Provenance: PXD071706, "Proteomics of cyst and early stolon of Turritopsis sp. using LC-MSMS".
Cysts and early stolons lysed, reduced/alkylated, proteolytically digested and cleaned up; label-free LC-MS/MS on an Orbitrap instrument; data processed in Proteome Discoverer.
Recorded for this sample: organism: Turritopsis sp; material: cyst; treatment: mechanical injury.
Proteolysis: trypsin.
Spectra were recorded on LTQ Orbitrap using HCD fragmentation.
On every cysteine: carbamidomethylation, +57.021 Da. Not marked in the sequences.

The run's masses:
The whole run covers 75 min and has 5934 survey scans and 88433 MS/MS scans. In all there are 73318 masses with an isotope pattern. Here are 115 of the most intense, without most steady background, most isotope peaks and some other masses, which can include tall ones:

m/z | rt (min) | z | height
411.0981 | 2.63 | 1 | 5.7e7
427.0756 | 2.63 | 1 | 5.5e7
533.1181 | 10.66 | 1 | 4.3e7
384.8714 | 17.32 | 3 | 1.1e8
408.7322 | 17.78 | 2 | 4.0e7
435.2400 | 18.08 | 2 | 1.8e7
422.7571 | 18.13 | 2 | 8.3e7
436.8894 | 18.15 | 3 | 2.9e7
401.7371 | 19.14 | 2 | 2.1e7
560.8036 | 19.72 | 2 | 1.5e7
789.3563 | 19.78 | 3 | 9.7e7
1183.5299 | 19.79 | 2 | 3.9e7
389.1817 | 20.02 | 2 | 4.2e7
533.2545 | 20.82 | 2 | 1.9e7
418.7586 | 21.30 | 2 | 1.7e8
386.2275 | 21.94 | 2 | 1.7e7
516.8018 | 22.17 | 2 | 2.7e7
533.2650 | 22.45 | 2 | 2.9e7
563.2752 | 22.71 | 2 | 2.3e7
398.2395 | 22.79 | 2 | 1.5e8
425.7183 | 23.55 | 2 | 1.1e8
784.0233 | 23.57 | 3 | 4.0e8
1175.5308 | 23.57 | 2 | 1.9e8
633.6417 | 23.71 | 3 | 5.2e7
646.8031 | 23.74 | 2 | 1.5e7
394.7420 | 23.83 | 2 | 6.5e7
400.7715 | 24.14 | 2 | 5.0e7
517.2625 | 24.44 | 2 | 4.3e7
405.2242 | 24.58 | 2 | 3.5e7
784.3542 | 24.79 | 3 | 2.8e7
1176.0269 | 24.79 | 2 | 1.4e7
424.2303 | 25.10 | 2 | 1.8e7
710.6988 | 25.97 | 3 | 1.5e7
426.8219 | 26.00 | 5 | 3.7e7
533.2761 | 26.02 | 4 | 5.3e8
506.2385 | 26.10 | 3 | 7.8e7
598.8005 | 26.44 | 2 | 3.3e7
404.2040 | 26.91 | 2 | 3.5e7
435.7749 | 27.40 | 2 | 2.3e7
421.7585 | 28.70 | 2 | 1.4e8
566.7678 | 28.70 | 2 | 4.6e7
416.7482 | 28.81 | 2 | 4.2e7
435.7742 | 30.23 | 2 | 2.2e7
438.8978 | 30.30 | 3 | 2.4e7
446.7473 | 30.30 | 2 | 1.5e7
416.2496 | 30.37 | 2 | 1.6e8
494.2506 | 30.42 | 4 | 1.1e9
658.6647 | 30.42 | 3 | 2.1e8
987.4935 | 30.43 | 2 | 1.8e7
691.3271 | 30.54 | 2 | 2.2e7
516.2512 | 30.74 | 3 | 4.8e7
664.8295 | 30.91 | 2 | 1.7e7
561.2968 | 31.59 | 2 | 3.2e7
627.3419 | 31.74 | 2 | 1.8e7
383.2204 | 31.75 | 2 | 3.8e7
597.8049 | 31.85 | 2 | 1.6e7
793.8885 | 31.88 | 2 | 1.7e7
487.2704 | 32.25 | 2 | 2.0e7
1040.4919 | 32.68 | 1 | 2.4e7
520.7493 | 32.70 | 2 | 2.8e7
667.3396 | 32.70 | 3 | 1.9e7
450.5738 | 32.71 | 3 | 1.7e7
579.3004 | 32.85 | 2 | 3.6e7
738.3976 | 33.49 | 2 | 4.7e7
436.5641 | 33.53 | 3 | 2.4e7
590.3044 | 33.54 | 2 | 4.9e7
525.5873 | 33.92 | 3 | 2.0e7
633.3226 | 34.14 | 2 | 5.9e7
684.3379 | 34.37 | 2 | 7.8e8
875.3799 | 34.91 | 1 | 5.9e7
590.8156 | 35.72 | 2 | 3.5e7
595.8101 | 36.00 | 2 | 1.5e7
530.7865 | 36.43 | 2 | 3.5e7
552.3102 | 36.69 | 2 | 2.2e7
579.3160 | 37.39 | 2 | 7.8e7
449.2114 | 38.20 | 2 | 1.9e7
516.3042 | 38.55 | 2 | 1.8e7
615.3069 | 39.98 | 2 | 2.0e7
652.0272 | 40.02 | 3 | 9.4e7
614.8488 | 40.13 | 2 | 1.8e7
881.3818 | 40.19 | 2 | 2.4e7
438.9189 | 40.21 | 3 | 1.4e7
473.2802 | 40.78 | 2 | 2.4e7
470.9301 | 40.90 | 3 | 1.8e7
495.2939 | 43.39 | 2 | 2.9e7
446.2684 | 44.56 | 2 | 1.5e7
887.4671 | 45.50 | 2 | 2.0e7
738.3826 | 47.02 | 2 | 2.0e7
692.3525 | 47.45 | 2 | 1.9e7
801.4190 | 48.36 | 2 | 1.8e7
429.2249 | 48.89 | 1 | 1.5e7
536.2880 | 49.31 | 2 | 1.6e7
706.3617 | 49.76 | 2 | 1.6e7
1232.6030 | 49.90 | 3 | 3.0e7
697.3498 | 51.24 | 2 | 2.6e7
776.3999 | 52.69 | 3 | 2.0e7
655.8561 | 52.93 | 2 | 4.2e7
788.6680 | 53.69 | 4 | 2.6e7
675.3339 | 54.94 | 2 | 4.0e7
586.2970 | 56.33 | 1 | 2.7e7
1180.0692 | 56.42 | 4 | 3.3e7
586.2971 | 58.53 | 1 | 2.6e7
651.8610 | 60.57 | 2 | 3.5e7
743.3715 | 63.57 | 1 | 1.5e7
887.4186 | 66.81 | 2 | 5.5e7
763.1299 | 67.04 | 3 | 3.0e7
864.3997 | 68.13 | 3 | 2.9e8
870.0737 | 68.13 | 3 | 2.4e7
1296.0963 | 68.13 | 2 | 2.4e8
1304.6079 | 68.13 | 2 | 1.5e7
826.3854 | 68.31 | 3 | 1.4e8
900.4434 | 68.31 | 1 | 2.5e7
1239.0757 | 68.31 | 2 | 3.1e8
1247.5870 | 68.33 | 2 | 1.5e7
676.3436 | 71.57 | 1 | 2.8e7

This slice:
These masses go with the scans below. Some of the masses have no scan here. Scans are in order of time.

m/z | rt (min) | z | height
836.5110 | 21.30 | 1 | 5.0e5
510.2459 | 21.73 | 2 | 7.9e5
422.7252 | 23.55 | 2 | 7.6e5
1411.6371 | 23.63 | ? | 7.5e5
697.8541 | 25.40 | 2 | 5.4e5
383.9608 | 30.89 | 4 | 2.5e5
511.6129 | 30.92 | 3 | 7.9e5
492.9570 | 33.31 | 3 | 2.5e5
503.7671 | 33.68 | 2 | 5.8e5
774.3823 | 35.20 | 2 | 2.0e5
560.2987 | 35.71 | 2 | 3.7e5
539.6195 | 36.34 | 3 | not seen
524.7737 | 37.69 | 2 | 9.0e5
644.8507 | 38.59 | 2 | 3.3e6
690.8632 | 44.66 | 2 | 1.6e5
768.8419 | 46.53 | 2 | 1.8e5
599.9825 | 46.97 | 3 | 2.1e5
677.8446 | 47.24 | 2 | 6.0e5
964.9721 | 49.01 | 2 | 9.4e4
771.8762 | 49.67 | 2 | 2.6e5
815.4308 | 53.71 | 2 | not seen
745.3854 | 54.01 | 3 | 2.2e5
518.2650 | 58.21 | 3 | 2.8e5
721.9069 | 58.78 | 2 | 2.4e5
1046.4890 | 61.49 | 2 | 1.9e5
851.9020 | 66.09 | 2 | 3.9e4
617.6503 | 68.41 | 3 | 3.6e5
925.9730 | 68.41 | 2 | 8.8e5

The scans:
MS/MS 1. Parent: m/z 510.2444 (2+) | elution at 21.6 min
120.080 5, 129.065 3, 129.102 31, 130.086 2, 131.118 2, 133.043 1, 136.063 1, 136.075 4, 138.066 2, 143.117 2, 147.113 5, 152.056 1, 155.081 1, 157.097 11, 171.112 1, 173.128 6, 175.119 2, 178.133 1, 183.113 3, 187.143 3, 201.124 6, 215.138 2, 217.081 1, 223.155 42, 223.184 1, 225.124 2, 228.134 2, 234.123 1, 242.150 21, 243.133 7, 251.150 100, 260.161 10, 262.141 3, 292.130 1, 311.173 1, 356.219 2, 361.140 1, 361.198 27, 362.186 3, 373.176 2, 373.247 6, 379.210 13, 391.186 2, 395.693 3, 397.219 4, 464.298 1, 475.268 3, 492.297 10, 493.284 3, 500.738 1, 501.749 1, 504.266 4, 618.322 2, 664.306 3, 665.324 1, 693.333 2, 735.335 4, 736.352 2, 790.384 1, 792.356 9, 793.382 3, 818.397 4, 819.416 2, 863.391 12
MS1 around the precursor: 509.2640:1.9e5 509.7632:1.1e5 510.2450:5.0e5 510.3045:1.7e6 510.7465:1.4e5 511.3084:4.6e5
First choice: GVAGACLEDK
ID confidence: confident, 99%
Also possible: none
Assigned peaks:
a2	129.102
y1-NH3	130.086
C(cam) immonium	133.043
y1	147.113
b2	157.097
b3	228.134
y2	262.141
y3-H2O	373.176
y3	391.186
y4	504.266
y6	735.335
y7	792.356
y8	863.391

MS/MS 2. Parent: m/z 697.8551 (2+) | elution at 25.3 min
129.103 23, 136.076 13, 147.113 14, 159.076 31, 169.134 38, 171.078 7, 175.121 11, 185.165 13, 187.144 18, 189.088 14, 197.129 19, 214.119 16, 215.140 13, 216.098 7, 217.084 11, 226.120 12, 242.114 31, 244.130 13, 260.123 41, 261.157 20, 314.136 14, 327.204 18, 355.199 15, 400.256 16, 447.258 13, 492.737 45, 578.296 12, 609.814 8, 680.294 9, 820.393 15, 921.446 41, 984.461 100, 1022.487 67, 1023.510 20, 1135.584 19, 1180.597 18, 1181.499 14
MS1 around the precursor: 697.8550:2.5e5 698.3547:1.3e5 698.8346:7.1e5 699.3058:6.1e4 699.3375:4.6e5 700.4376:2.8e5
First choice: TGTLTTNQMSVNK
ID confidence: confident, 99%
Also possible: none
Assigned peaks:
y1-H2O	129.103
y1	147.113
b2	159.076
int(TL-CO)	187.144
int(TL-H2O)	197.129
int(VN)	214.119
int(TL)	215.140
int(TN)	216.098
b3-H2O	242.114
y2-NH3	244.130
b3	260.123
y2	261.157
b4-H2O	355.199
y4	447.258
y5	578.296
y11-H2O++	609.814
y7	820.393
y8	921.446
y9	1022.487
y10	1135.584

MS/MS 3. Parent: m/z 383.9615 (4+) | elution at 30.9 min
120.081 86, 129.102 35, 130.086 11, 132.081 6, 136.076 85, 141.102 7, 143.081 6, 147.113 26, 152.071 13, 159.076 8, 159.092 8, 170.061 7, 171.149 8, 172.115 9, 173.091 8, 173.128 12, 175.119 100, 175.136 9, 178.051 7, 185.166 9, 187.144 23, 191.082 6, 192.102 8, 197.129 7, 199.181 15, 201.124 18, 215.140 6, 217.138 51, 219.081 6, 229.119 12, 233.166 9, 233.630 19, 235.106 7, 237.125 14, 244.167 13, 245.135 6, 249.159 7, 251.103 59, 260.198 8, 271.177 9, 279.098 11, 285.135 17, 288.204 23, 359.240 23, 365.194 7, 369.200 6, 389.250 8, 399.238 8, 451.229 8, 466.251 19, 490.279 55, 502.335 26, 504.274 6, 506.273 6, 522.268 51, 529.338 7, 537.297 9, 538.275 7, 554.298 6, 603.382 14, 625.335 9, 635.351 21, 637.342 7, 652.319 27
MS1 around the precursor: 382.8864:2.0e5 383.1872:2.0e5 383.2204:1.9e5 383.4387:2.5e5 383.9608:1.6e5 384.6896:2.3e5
First choice: KYYVTIIDAPGHR
ID confidence: confident, 99%
Also possible: none
Assigned peaks:
Y immonium	136.076
y1	175.119
y4++	233.630
y3	369.200
y4	466.251
y9++	490.279
y5	537.297
b4	554.298
b5-H2O	637.342
y6	652.319

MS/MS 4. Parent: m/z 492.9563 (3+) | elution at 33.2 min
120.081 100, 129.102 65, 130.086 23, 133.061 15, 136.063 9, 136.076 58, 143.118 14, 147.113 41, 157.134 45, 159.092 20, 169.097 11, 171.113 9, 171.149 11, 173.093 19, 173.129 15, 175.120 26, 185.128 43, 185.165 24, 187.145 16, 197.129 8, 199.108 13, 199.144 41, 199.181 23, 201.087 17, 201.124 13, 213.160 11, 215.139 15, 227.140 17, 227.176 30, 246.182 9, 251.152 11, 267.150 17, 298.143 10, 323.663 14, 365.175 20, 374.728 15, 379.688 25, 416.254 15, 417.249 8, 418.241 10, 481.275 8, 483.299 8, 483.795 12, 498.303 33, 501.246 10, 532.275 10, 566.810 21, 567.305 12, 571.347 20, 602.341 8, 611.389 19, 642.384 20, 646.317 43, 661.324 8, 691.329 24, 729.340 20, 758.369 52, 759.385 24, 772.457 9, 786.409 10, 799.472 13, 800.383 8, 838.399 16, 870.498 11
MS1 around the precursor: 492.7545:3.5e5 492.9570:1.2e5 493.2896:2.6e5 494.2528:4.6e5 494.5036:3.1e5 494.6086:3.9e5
First choice: RLIDLHSPAEVVK
ID confidence: confident, 98%
Also possible: none
Assigned peaks:
y1-H2O	129.102
y1-NH3	130.086
y1	147.113
y3++	173.129
y2	246.182
b6++	374.728
b7++	418.241
b4-NH3	481.275
b4	498.303
b10++	566.810
b5	611.389
y6	642.384

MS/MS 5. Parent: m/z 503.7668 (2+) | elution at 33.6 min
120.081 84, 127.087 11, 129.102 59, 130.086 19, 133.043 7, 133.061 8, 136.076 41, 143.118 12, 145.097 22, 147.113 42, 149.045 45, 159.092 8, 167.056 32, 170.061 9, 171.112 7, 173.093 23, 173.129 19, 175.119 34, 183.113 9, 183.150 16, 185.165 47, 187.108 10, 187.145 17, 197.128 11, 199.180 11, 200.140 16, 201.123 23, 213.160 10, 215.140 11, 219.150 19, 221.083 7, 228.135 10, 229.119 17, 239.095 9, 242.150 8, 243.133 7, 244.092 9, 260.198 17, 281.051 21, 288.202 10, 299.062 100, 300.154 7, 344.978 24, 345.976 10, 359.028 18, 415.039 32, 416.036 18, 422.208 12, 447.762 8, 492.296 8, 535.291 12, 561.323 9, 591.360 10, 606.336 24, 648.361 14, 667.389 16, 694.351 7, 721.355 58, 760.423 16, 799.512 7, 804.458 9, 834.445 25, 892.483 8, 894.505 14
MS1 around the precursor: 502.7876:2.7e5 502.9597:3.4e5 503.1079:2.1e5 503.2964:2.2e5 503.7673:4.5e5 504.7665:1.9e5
First choice: ATIDALGSMK
ID confidence: confident, 99%
Also possible: none
Assigned peaks:
y1-H2O	129.102
y1-NH3	130.086
a2	145.097
y1	147.113
b2	173.093
y4	422.208
y5	535.291
y6	606.336
y7	721.355
y8	834.445

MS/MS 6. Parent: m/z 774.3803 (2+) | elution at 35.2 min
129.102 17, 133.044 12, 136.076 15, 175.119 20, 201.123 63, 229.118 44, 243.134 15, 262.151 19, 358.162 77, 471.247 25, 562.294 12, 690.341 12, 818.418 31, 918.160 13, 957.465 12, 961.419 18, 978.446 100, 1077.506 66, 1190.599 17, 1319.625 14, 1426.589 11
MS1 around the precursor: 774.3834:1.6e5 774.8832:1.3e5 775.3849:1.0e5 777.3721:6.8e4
First choice: DIELVCQQSNVSR
ID confidence: confident, 99%
Also possible: none
Assigned peaks:
C(cam) immonium	133.044
y1	175.119
a2	201.123
b2	229.118
int(IE)	243.134
y2	262.151
b3	358.162
b4	471.247
y5	562.294
y7	818.418
y8-NH3	961.419
y8	978.446
y9	1077.506
y10	1190.599
y11	1319.625

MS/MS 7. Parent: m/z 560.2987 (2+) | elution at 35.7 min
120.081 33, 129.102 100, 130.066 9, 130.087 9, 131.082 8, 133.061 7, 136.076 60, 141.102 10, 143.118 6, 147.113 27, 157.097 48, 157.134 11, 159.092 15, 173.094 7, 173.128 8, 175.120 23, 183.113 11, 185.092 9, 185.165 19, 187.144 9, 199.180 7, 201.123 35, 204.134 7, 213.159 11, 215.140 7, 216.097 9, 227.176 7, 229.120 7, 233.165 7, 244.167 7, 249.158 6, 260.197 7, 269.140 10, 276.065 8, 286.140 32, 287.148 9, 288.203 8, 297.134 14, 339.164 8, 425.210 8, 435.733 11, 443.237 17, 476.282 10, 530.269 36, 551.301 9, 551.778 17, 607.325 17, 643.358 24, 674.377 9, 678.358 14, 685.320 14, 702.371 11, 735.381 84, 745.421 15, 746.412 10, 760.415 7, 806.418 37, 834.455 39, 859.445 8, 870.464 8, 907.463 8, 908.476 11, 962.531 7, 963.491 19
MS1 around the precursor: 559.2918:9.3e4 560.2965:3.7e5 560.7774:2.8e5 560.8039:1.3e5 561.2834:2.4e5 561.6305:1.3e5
First choice: GVEVGAMTSLR
ID confidence: confident, 99%
Also possible: none
Assigned peaks:
a2	129.102
b2	157.097
y1	175.120
b3	286.140
y2	288.203
y4	476.282
p-NH3++	551.778
y5	607.325
y6	678.358
y7	735.381
y8	834.455
y9	963.491

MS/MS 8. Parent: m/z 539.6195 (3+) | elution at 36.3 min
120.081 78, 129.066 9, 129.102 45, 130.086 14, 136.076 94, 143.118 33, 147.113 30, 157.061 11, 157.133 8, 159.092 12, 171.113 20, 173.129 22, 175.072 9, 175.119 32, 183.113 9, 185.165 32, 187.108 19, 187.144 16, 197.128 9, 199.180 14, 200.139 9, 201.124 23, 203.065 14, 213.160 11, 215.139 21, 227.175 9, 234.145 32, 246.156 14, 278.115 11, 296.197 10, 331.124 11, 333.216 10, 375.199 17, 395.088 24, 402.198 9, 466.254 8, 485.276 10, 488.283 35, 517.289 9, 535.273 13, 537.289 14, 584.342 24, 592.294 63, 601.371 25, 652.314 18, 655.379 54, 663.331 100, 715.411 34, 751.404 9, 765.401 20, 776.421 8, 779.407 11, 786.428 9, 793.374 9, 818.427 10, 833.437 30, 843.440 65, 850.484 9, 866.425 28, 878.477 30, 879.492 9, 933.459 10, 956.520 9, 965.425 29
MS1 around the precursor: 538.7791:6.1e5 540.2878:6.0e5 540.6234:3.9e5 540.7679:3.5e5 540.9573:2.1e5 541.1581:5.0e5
First choice: no peptide assigned

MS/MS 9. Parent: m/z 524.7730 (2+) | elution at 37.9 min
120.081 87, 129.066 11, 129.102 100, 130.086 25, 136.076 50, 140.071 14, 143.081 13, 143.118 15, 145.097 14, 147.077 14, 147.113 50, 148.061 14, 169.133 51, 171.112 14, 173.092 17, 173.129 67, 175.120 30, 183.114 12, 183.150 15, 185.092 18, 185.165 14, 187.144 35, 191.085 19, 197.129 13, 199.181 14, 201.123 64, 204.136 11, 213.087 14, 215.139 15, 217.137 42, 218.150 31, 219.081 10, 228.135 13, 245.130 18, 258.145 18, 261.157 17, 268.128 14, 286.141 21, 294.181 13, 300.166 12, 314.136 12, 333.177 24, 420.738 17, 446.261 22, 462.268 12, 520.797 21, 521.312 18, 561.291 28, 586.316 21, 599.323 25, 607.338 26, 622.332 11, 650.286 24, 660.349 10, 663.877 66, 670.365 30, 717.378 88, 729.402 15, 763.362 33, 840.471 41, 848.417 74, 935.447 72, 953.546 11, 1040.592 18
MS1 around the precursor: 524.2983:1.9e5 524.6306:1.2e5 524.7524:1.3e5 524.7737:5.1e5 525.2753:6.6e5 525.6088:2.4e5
First choice: LSMGVDLDAK
ID confidence: confident, 99%
Also possible: none
Assigned peaks:
y1-H2O	129.102
y1-NH3	130.086
y1	147.113
a2	173.129
b2-H2O	183.114
b2	201.123
y2	218.150
y3	333.177
y4	446.261
y5	561.291
y7	717.378
y8	848.417
y9	935.447

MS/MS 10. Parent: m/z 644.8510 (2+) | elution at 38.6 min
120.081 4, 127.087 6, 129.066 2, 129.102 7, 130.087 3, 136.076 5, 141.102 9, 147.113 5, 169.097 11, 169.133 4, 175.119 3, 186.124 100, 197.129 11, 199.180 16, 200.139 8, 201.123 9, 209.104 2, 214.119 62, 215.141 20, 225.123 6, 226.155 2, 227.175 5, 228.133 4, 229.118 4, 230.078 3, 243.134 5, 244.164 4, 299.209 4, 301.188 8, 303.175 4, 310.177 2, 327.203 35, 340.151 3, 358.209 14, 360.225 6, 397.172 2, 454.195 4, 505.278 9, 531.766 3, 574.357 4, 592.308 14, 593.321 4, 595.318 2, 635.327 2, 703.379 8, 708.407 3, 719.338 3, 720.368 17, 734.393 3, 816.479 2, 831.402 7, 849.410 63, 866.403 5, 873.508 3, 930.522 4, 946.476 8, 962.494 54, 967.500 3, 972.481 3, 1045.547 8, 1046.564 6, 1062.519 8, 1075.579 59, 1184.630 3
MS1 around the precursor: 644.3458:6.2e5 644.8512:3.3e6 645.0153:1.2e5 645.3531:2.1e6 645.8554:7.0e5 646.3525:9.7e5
First choice: NVLIEQSFGGPK
ID confidence: confident, 99%
Also possible: none
Assigned peaks:
F immonium	120.081
y1-H2O	129.102
y1-NH3	130.087
y1	147.113
a2	186.124
int(LI-CO)	199.180
b2	214.119
int(IE-CO)	215.141
int(IE-H2O)	225.123
y2-H2O	226.155
int(LI)	227.175
int(IE)	243.134
y2	244.164
a3	299.209
y3	301.188
b3-NH3	310.177
b3	327.203
y4	358.209
y5	505.278
y6	592.308
y7	720.368
y8-H2O	831.402
y8	849.410
y9	962.494
y10	1075.579

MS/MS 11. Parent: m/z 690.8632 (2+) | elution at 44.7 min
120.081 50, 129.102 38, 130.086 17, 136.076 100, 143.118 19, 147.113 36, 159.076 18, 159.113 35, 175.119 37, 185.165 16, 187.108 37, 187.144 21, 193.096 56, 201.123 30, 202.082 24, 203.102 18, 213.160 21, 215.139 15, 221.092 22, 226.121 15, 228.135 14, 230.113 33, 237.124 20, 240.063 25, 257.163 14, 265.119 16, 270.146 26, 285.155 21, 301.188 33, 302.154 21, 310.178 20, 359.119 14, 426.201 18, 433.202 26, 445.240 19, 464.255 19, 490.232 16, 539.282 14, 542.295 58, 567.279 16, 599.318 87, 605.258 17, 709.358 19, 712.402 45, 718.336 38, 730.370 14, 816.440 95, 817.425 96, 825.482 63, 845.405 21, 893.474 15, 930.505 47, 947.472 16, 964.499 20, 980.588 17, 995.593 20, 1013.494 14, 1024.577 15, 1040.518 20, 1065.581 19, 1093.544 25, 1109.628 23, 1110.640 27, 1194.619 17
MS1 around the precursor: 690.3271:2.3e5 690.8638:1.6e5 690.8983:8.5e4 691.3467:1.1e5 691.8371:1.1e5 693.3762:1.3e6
First choice: SVTYLVLDEADR
ID confidence: probable, 90%
Also possible: none
Assigned peaks:
Y immonium	136.076
a2	159.113
y1	175.119
b2	187.108
b3-H2O	270.146
b4-H2O	433.202
y4	490.232
y5	605.258
y6	718.336
y7	817.425
y8	930.505
y9	1093.544
y10	1194.619

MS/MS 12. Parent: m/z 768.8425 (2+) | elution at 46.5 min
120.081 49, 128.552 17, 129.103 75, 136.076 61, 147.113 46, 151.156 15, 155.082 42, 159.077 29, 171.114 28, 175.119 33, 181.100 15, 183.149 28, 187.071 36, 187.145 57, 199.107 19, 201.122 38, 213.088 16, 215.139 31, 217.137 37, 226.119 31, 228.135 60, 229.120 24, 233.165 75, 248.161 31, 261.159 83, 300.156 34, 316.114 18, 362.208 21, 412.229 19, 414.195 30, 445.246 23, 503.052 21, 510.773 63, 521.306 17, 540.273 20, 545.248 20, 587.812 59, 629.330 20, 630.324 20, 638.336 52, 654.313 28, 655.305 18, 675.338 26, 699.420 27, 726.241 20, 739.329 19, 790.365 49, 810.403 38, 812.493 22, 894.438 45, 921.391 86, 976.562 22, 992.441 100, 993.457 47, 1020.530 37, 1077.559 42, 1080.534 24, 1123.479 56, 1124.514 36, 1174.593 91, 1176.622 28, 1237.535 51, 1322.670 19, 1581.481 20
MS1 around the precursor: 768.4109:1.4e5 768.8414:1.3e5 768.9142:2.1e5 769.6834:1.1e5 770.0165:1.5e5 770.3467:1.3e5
First choice: DALNMAMDEELER
ID confidence: confident, 99%
Also possible: none
Assigned peaks:
a2	159.077
y1	175.119
b2	187.071
b3	300.156
b4	414.195
b5	545.248
y5	675.338
y6	790.365
y7	921.391
y8	992.441
y9	1123.479
y10	1237.535

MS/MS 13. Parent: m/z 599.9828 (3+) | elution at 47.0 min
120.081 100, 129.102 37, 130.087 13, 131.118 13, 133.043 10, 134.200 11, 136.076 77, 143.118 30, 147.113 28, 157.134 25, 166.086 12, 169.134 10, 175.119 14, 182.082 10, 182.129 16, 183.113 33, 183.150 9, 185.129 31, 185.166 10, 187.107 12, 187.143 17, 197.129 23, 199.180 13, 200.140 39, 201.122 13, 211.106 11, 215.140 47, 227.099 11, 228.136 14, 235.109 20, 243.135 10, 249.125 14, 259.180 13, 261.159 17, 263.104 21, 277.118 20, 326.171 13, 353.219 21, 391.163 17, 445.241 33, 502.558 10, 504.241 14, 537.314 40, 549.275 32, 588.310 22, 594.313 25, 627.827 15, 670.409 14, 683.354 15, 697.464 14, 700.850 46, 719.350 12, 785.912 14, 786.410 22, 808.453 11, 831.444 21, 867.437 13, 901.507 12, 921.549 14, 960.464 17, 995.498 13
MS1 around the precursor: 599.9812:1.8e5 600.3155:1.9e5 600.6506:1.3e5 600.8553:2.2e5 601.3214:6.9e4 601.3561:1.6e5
First choice: QVGIFGVHEICLPSGGK
ID confidence: confident, 99%
Also possible: none
Assigned peaks:
F immonium	120.081
y1-H2O	129.102
y1-NH3	130.087
C(cam) immonium	133.043
y1	147.113
y4-NH3++	166.086
y2-NH3	187.107
a2	200.140
b2-NH3	211.106
b2	228.136
y3	261.159
y5	445.241
y10++	549.275
p-NH3+++	594.313
y13++	700.850
y15++	785.912
y15++ isotope	786.410
y8	831.444
y9	960.464

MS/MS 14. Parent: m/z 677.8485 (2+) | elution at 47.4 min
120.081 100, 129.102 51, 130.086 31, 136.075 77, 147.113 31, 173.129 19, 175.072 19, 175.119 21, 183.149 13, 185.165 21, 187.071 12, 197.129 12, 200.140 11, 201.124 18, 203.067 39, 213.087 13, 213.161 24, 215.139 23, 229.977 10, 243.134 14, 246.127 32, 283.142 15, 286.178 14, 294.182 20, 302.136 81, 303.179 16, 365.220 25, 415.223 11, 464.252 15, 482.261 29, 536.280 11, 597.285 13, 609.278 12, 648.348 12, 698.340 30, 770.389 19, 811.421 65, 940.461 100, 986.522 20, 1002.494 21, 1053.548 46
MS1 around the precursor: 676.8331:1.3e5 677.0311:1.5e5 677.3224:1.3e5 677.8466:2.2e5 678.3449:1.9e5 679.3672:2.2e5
First choice: SDVLELTDSTFK
ID confidence: confident, 99%
Also possible: none
Assigned peaks:
F immonium	120.081
y1-H2O	129.102
y1-NH3	130.086
y1	147.113
a2	175.072
int(VL-CO)	185.165
int(LT-H2O)	197.129
b2	203.067
int(VL)	213.161
int(LT)	215.139
int(LE)	243.134
y2	294.182
b3	302.136
b4	415.223
y4-H2O	464.252
y4	482.261
y5	597.285
y6	698.340
y7	811.421
y8	940.461
y9	1053.548

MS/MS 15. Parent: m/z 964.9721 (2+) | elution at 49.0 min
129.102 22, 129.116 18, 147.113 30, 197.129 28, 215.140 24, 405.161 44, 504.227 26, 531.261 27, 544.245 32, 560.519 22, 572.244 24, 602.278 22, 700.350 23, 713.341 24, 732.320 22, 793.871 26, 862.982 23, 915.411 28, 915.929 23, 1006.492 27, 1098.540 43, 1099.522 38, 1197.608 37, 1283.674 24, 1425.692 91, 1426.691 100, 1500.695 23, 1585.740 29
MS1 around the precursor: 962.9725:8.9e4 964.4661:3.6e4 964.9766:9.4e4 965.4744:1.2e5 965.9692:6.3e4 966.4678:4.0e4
First choice: VPFCPMVGSEVYSSE[Methyl]VK
ID confidence: unlikely, 20%
Also possible: VPFCPMVGSE[Methyl]VYSSEVK [unlikely, 15%]
Localization is not certain.
Assigned peaks (best match):
y1-H2O	129.102
y1	147.113
b2	197.129
int(PFC)	405.161
b4	504.227
y13++	713.341
b6	732.320
y16++	915.411
y10	1098.540
y11	1197.608
y13	1425.692
y13 isotope	1426.691
y14	1585.740

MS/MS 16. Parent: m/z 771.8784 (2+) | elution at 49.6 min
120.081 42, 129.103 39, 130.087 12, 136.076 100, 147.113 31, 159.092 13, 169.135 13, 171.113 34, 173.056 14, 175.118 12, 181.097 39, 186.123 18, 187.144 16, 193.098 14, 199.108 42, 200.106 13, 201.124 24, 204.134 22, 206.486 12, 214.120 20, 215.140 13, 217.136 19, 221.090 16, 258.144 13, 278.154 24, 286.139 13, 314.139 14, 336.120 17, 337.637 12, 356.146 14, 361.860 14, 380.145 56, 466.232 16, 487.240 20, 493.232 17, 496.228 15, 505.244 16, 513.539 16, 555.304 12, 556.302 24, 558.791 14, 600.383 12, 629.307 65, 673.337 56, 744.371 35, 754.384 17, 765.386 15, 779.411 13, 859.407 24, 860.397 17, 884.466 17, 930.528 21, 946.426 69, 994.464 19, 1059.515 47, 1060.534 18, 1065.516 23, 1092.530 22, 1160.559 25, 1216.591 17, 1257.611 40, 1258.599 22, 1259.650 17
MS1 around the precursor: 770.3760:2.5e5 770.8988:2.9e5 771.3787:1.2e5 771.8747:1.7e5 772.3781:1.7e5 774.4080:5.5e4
First choice: DGLPTLSDAPAWDGK
ID confidence: confident, 99%
Also possible: none
Assigned peaks:
y1-H2O	129.103
y1-NH3	130.087
y1	147.113
W immonium	159.092
b2	173.056
y2-H2O	186.123
y2	204.134
a3	258.144
b3	286.139
b5-H2O	466.232
y4	505.244
y12++	629.307
y6	673.337
y7	744.371
y8	859.407
y9	946.426
y10	1059.515
y11	1160.559
y12	1257.611

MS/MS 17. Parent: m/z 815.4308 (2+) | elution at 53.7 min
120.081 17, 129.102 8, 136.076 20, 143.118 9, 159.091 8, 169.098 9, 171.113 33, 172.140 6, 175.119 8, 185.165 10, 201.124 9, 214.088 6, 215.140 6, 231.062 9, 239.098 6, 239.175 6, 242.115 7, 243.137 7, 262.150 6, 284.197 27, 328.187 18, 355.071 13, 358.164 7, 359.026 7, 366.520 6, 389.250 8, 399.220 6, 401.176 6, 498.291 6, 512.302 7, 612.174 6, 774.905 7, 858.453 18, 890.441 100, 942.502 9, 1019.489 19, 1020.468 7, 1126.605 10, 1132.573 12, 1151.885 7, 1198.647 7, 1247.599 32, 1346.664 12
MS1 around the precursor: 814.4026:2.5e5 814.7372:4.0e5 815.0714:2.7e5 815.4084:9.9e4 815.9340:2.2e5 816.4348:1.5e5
First choice: no confident match

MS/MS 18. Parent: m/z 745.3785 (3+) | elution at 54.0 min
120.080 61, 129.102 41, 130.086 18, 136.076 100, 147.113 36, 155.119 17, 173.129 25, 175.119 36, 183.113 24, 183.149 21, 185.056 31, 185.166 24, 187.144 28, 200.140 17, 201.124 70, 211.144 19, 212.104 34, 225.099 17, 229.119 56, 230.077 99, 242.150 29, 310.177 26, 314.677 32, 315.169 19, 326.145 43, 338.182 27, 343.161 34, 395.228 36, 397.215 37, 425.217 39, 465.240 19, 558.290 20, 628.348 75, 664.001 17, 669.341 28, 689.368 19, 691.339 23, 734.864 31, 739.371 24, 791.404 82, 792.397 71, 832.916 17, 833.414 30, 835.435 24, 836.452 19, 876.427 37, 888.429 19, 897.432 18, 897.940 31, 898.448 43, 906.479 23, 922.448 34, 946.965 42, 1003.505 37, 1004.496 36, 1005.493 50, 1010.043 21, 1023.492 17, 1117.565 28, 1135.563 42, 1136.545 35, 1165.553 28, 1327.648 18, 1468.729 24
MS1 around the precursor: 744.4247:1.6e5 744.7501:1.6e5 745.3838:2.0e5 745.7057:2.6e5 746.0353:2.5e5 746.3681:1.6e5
First choice: LDPNNVISTYLQHDVSGAYK
ID confidence: confident, 99%
Also possible: none
Assigned peaks:
y1-H2O	129.102
y1-NH3	130.086
Y immonium	136.076
y1	147.113
a2	201.124
b2	229.119
y2	310.177
int(VSGA)	315.169
int(PNNV)	425.217
int(ISTY)	465.240
y18+++	669.341
y12++	691.339
y13++	734.864
y7	739.371
y14++	791.404
b8-H2O	835.435
y8	876.427
y16++	897.940
y16++ isotope	898.448
y18++	1003.505
y9	1004.496
b10	1117.565
y13	1468.729

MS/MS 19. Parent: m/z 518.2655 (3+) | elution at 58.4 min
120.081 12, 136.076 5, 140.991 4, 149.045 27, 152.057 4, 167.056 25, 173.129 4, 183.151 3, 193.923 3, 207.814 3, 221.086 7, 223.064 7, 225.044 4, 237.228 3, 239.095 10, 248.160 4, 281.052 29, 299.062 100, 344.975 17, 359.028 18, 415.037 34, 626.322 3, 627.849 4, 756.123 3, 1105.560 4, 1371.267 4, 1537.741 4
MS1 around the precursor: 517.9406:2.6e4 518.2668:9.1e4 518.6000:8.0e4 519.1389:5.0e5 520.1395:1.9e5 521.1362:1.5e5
First choice: no confident match

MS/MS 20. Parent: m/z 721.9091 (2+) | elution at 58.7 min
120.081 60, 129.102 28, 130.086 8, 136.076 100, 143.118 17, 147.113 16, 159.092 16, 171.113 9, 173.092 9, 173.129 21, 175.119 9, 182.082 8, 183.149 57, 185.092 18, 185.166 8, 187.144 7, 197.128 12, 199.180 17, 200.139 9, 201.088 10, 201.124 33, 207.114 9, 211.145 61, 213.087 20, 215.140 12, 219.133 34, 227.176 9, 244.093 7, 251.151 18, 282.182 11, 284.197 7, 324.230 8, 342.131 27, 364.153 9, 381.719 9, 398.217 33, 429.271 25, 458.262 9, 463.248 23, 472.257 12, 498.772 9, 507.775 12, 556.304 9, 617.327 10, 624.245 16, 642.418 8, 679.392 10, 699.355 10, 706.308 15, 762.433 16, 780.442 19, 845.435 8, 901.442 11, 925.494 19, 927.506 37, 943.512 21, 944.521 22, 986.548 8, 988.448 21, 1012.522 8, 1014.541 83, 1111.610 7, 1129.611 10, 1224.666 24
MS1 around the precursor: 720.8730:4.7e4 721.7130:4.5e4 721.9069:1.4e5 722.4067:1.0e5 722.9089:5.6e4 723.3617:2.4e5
First choice: IHFPLATYAPIIS
ID confidence: confident, 99%
Also possible: none
Assigned peaks:
F immonium	120.081
Y immonium	136.076
int(AT)	173.092
int(PL-CO)	183.149
int(II-CO)	199.180
y2-H2O	201.124
int(PL)	211.145
y2	219.133
int(II)	227.176
b2	251.151
int(PLA)	282.182
int(PII)	324.230
b7-H2O++	381.719
b3	398.217
y4	429.271
b8-H2O++	463.248
b8++	472.257
b9-H2O++	498.772
b9++	507.775
b10++	556.304
int(PLATYA)	617.327
b6	679.392
b7-H2O	762.433
b7	780.442
b8-H2O	925.494
b8	943.512
b8 isotope	944.521
a9	986.548
b9	1014.541
b10	1111.610
b11	1224.666

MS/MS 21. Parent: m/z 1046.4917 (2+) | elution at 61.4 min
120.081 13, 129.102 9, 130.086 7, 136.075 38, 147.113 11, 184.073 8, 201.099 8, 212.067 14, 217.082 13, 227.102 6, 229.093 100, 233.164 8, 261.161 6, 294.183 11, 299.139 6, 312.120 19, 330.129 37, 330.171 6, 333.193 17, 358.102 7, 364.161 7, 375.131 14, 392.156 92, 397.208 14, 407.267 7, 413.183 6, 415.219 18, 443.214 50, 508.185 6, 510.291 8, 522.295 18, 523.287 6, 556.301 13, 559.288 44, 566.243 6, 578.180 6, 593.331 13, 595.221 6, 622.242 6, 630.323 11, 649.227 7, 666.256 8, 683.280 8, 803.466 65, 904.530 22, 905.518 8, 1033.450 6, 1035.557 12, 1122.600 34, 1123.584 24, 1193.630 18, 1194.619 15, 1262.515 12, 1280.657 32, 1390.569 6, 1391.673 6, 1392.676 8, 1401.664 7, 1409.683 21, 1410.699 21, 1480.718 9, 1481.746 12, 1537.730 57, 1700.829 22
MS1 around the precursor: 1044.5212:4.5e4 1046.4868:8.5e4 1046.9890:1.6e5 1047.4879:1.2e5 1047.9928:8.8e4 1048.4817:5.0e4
First choice: unassigned

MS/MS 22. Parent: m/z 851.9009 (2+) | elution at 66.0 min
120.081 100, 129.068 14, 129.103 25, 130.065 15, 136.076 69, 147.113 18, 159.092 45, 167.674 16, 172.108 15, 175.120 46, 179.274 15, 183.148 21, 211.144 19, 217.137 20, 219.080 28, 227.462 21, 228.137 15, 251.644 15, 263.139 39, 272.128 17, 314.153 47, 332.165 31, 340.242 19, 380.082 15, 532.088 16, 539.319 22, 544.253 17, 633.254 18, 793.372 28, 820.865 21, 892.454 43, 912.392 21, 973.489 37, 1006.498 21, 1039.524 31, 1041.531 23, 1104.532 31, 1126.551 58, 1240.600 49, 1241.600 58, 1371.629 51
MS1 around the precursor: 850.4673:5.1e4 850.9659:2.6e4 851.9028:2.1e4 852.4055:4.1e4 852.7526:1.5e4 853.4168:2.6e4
First choice: MSIMNSFVNDIFER
ID confidence: confident, 99%
Also possible: none
Assigned peaks:
F immonium	120.081
y1	175.120
b2	219.080
b3-H2O	314.153
b3	332.165
y7	892.454
y8	1039.524
y9	1126.551
y10	1240.600
y10 isotope	1241.600
y11	1371.629

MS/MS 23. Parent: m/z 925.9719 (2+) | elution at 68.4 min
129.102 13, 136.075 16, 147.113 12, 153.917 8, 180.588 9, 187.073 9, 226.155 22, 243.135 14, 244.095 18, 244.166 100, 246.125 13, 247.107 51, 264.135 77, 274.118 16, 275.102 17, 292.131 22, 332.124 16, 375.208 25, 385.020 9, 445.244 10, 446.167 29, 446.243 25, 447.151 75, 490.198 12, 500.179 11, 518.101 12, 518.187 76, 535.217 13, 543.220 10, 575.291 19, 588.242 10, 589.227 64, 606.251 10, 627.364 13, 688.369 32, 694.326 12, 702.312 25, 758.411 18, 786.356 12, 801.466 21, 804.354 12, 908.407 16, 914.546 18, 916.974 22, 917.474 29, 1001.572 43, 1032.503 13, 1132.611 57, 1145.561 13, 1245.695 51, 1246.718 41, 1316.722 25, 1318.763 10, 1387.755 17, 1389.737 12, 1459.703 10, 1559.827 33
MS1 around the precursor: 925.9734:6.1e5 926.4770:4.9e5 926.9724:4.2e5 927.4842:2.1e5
First choice: QYGN[Deamidated]AALMSLILEAMPK
ID confidence: confident, 98%
Also possible: none
Assigned peaks:
y1-H2O	129.102
Y immonium	136.075
y1	147.113
int(N[Deamidated]A)	187.073
y2-H2O	226.155
int(LE)	243.135
int(GN[Deamidated]A)	244.095
y2	244.166
a2	264.135
b2-H2O	274.118
b2-NH3	275.102
b2	292.131
b3-NH3	332.124
y3	375.208
b4-H2O	446.167
y4	446.243
b4-NH3	447.151
b5-NH3	518.187
b5	535.217
y5	575.291
b6-H2O	588.242
b6-NH3	589.227
b6	606.251
y6	688.369
b7-NH3	702.312
y7	801.466
y8	914.546
p-H2O++	916.974
p-NH3++	917.474
y9	1001.572
y10	1132.611
b11-H2O	1145.561
y11	1245.695
y12	1316.722
y13	1387.755
b14-NH3	1459.703
y15	1559.827

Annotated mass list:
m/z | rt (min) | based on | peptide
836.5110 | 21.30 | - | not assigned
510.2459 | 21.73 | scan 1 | GVAGACLEDK
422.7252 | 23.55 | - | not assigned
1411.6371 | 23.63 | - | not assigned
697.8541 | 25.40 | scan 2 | TGTLTTNQMSVNK
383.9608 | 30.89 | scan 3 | KYYVTIIDAPGHR
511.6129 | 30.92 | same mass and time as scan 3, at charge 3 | KYYVTIIDAPGHR
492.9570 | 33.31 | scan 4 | RLIDLHSPAEVVK
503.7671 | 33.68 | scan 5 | ATIDALGSMK
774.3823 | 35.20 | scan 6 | DIELVCQQSNVSR
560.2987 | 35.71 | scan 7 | GVEVGAMTSLR
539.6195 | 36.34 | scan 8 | not assigned
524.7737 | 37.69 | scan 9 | LSMGVDLDAK
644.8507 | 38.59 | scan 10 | NVLIEQSFGGPK
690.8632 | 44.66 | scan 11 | SVTYLVLDEADR
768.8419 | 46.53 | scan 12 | DALNMAMDEELER
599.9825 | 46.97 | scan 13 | QVGIFGVHEICLPSGGK
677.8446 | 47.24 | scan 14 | SDVLELTDSTFK
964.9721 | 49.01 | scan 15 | VPFCPMVGSEVYSSE[Methyl]VK (only a guess)
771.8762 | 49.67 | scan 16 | DGLPTLSDAPAWDGK
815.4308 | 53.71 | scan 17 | not assigned
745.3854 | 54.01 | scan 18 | LDPNNVISTYLQHDVSGAYK
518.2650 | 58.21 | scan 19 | not assigned
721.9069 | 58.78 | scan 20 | IHFPLATYAPIIS
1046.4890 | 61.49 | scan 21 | not assigned
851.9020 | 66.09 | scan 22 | MSIMNSFVNDIFER
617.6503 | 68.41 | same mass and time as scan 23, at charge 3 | QYGN[Deamidated]AALMSLILEAMPK
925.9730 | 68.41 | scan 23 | QYGN[Deamidated]AALMSLILEAMPK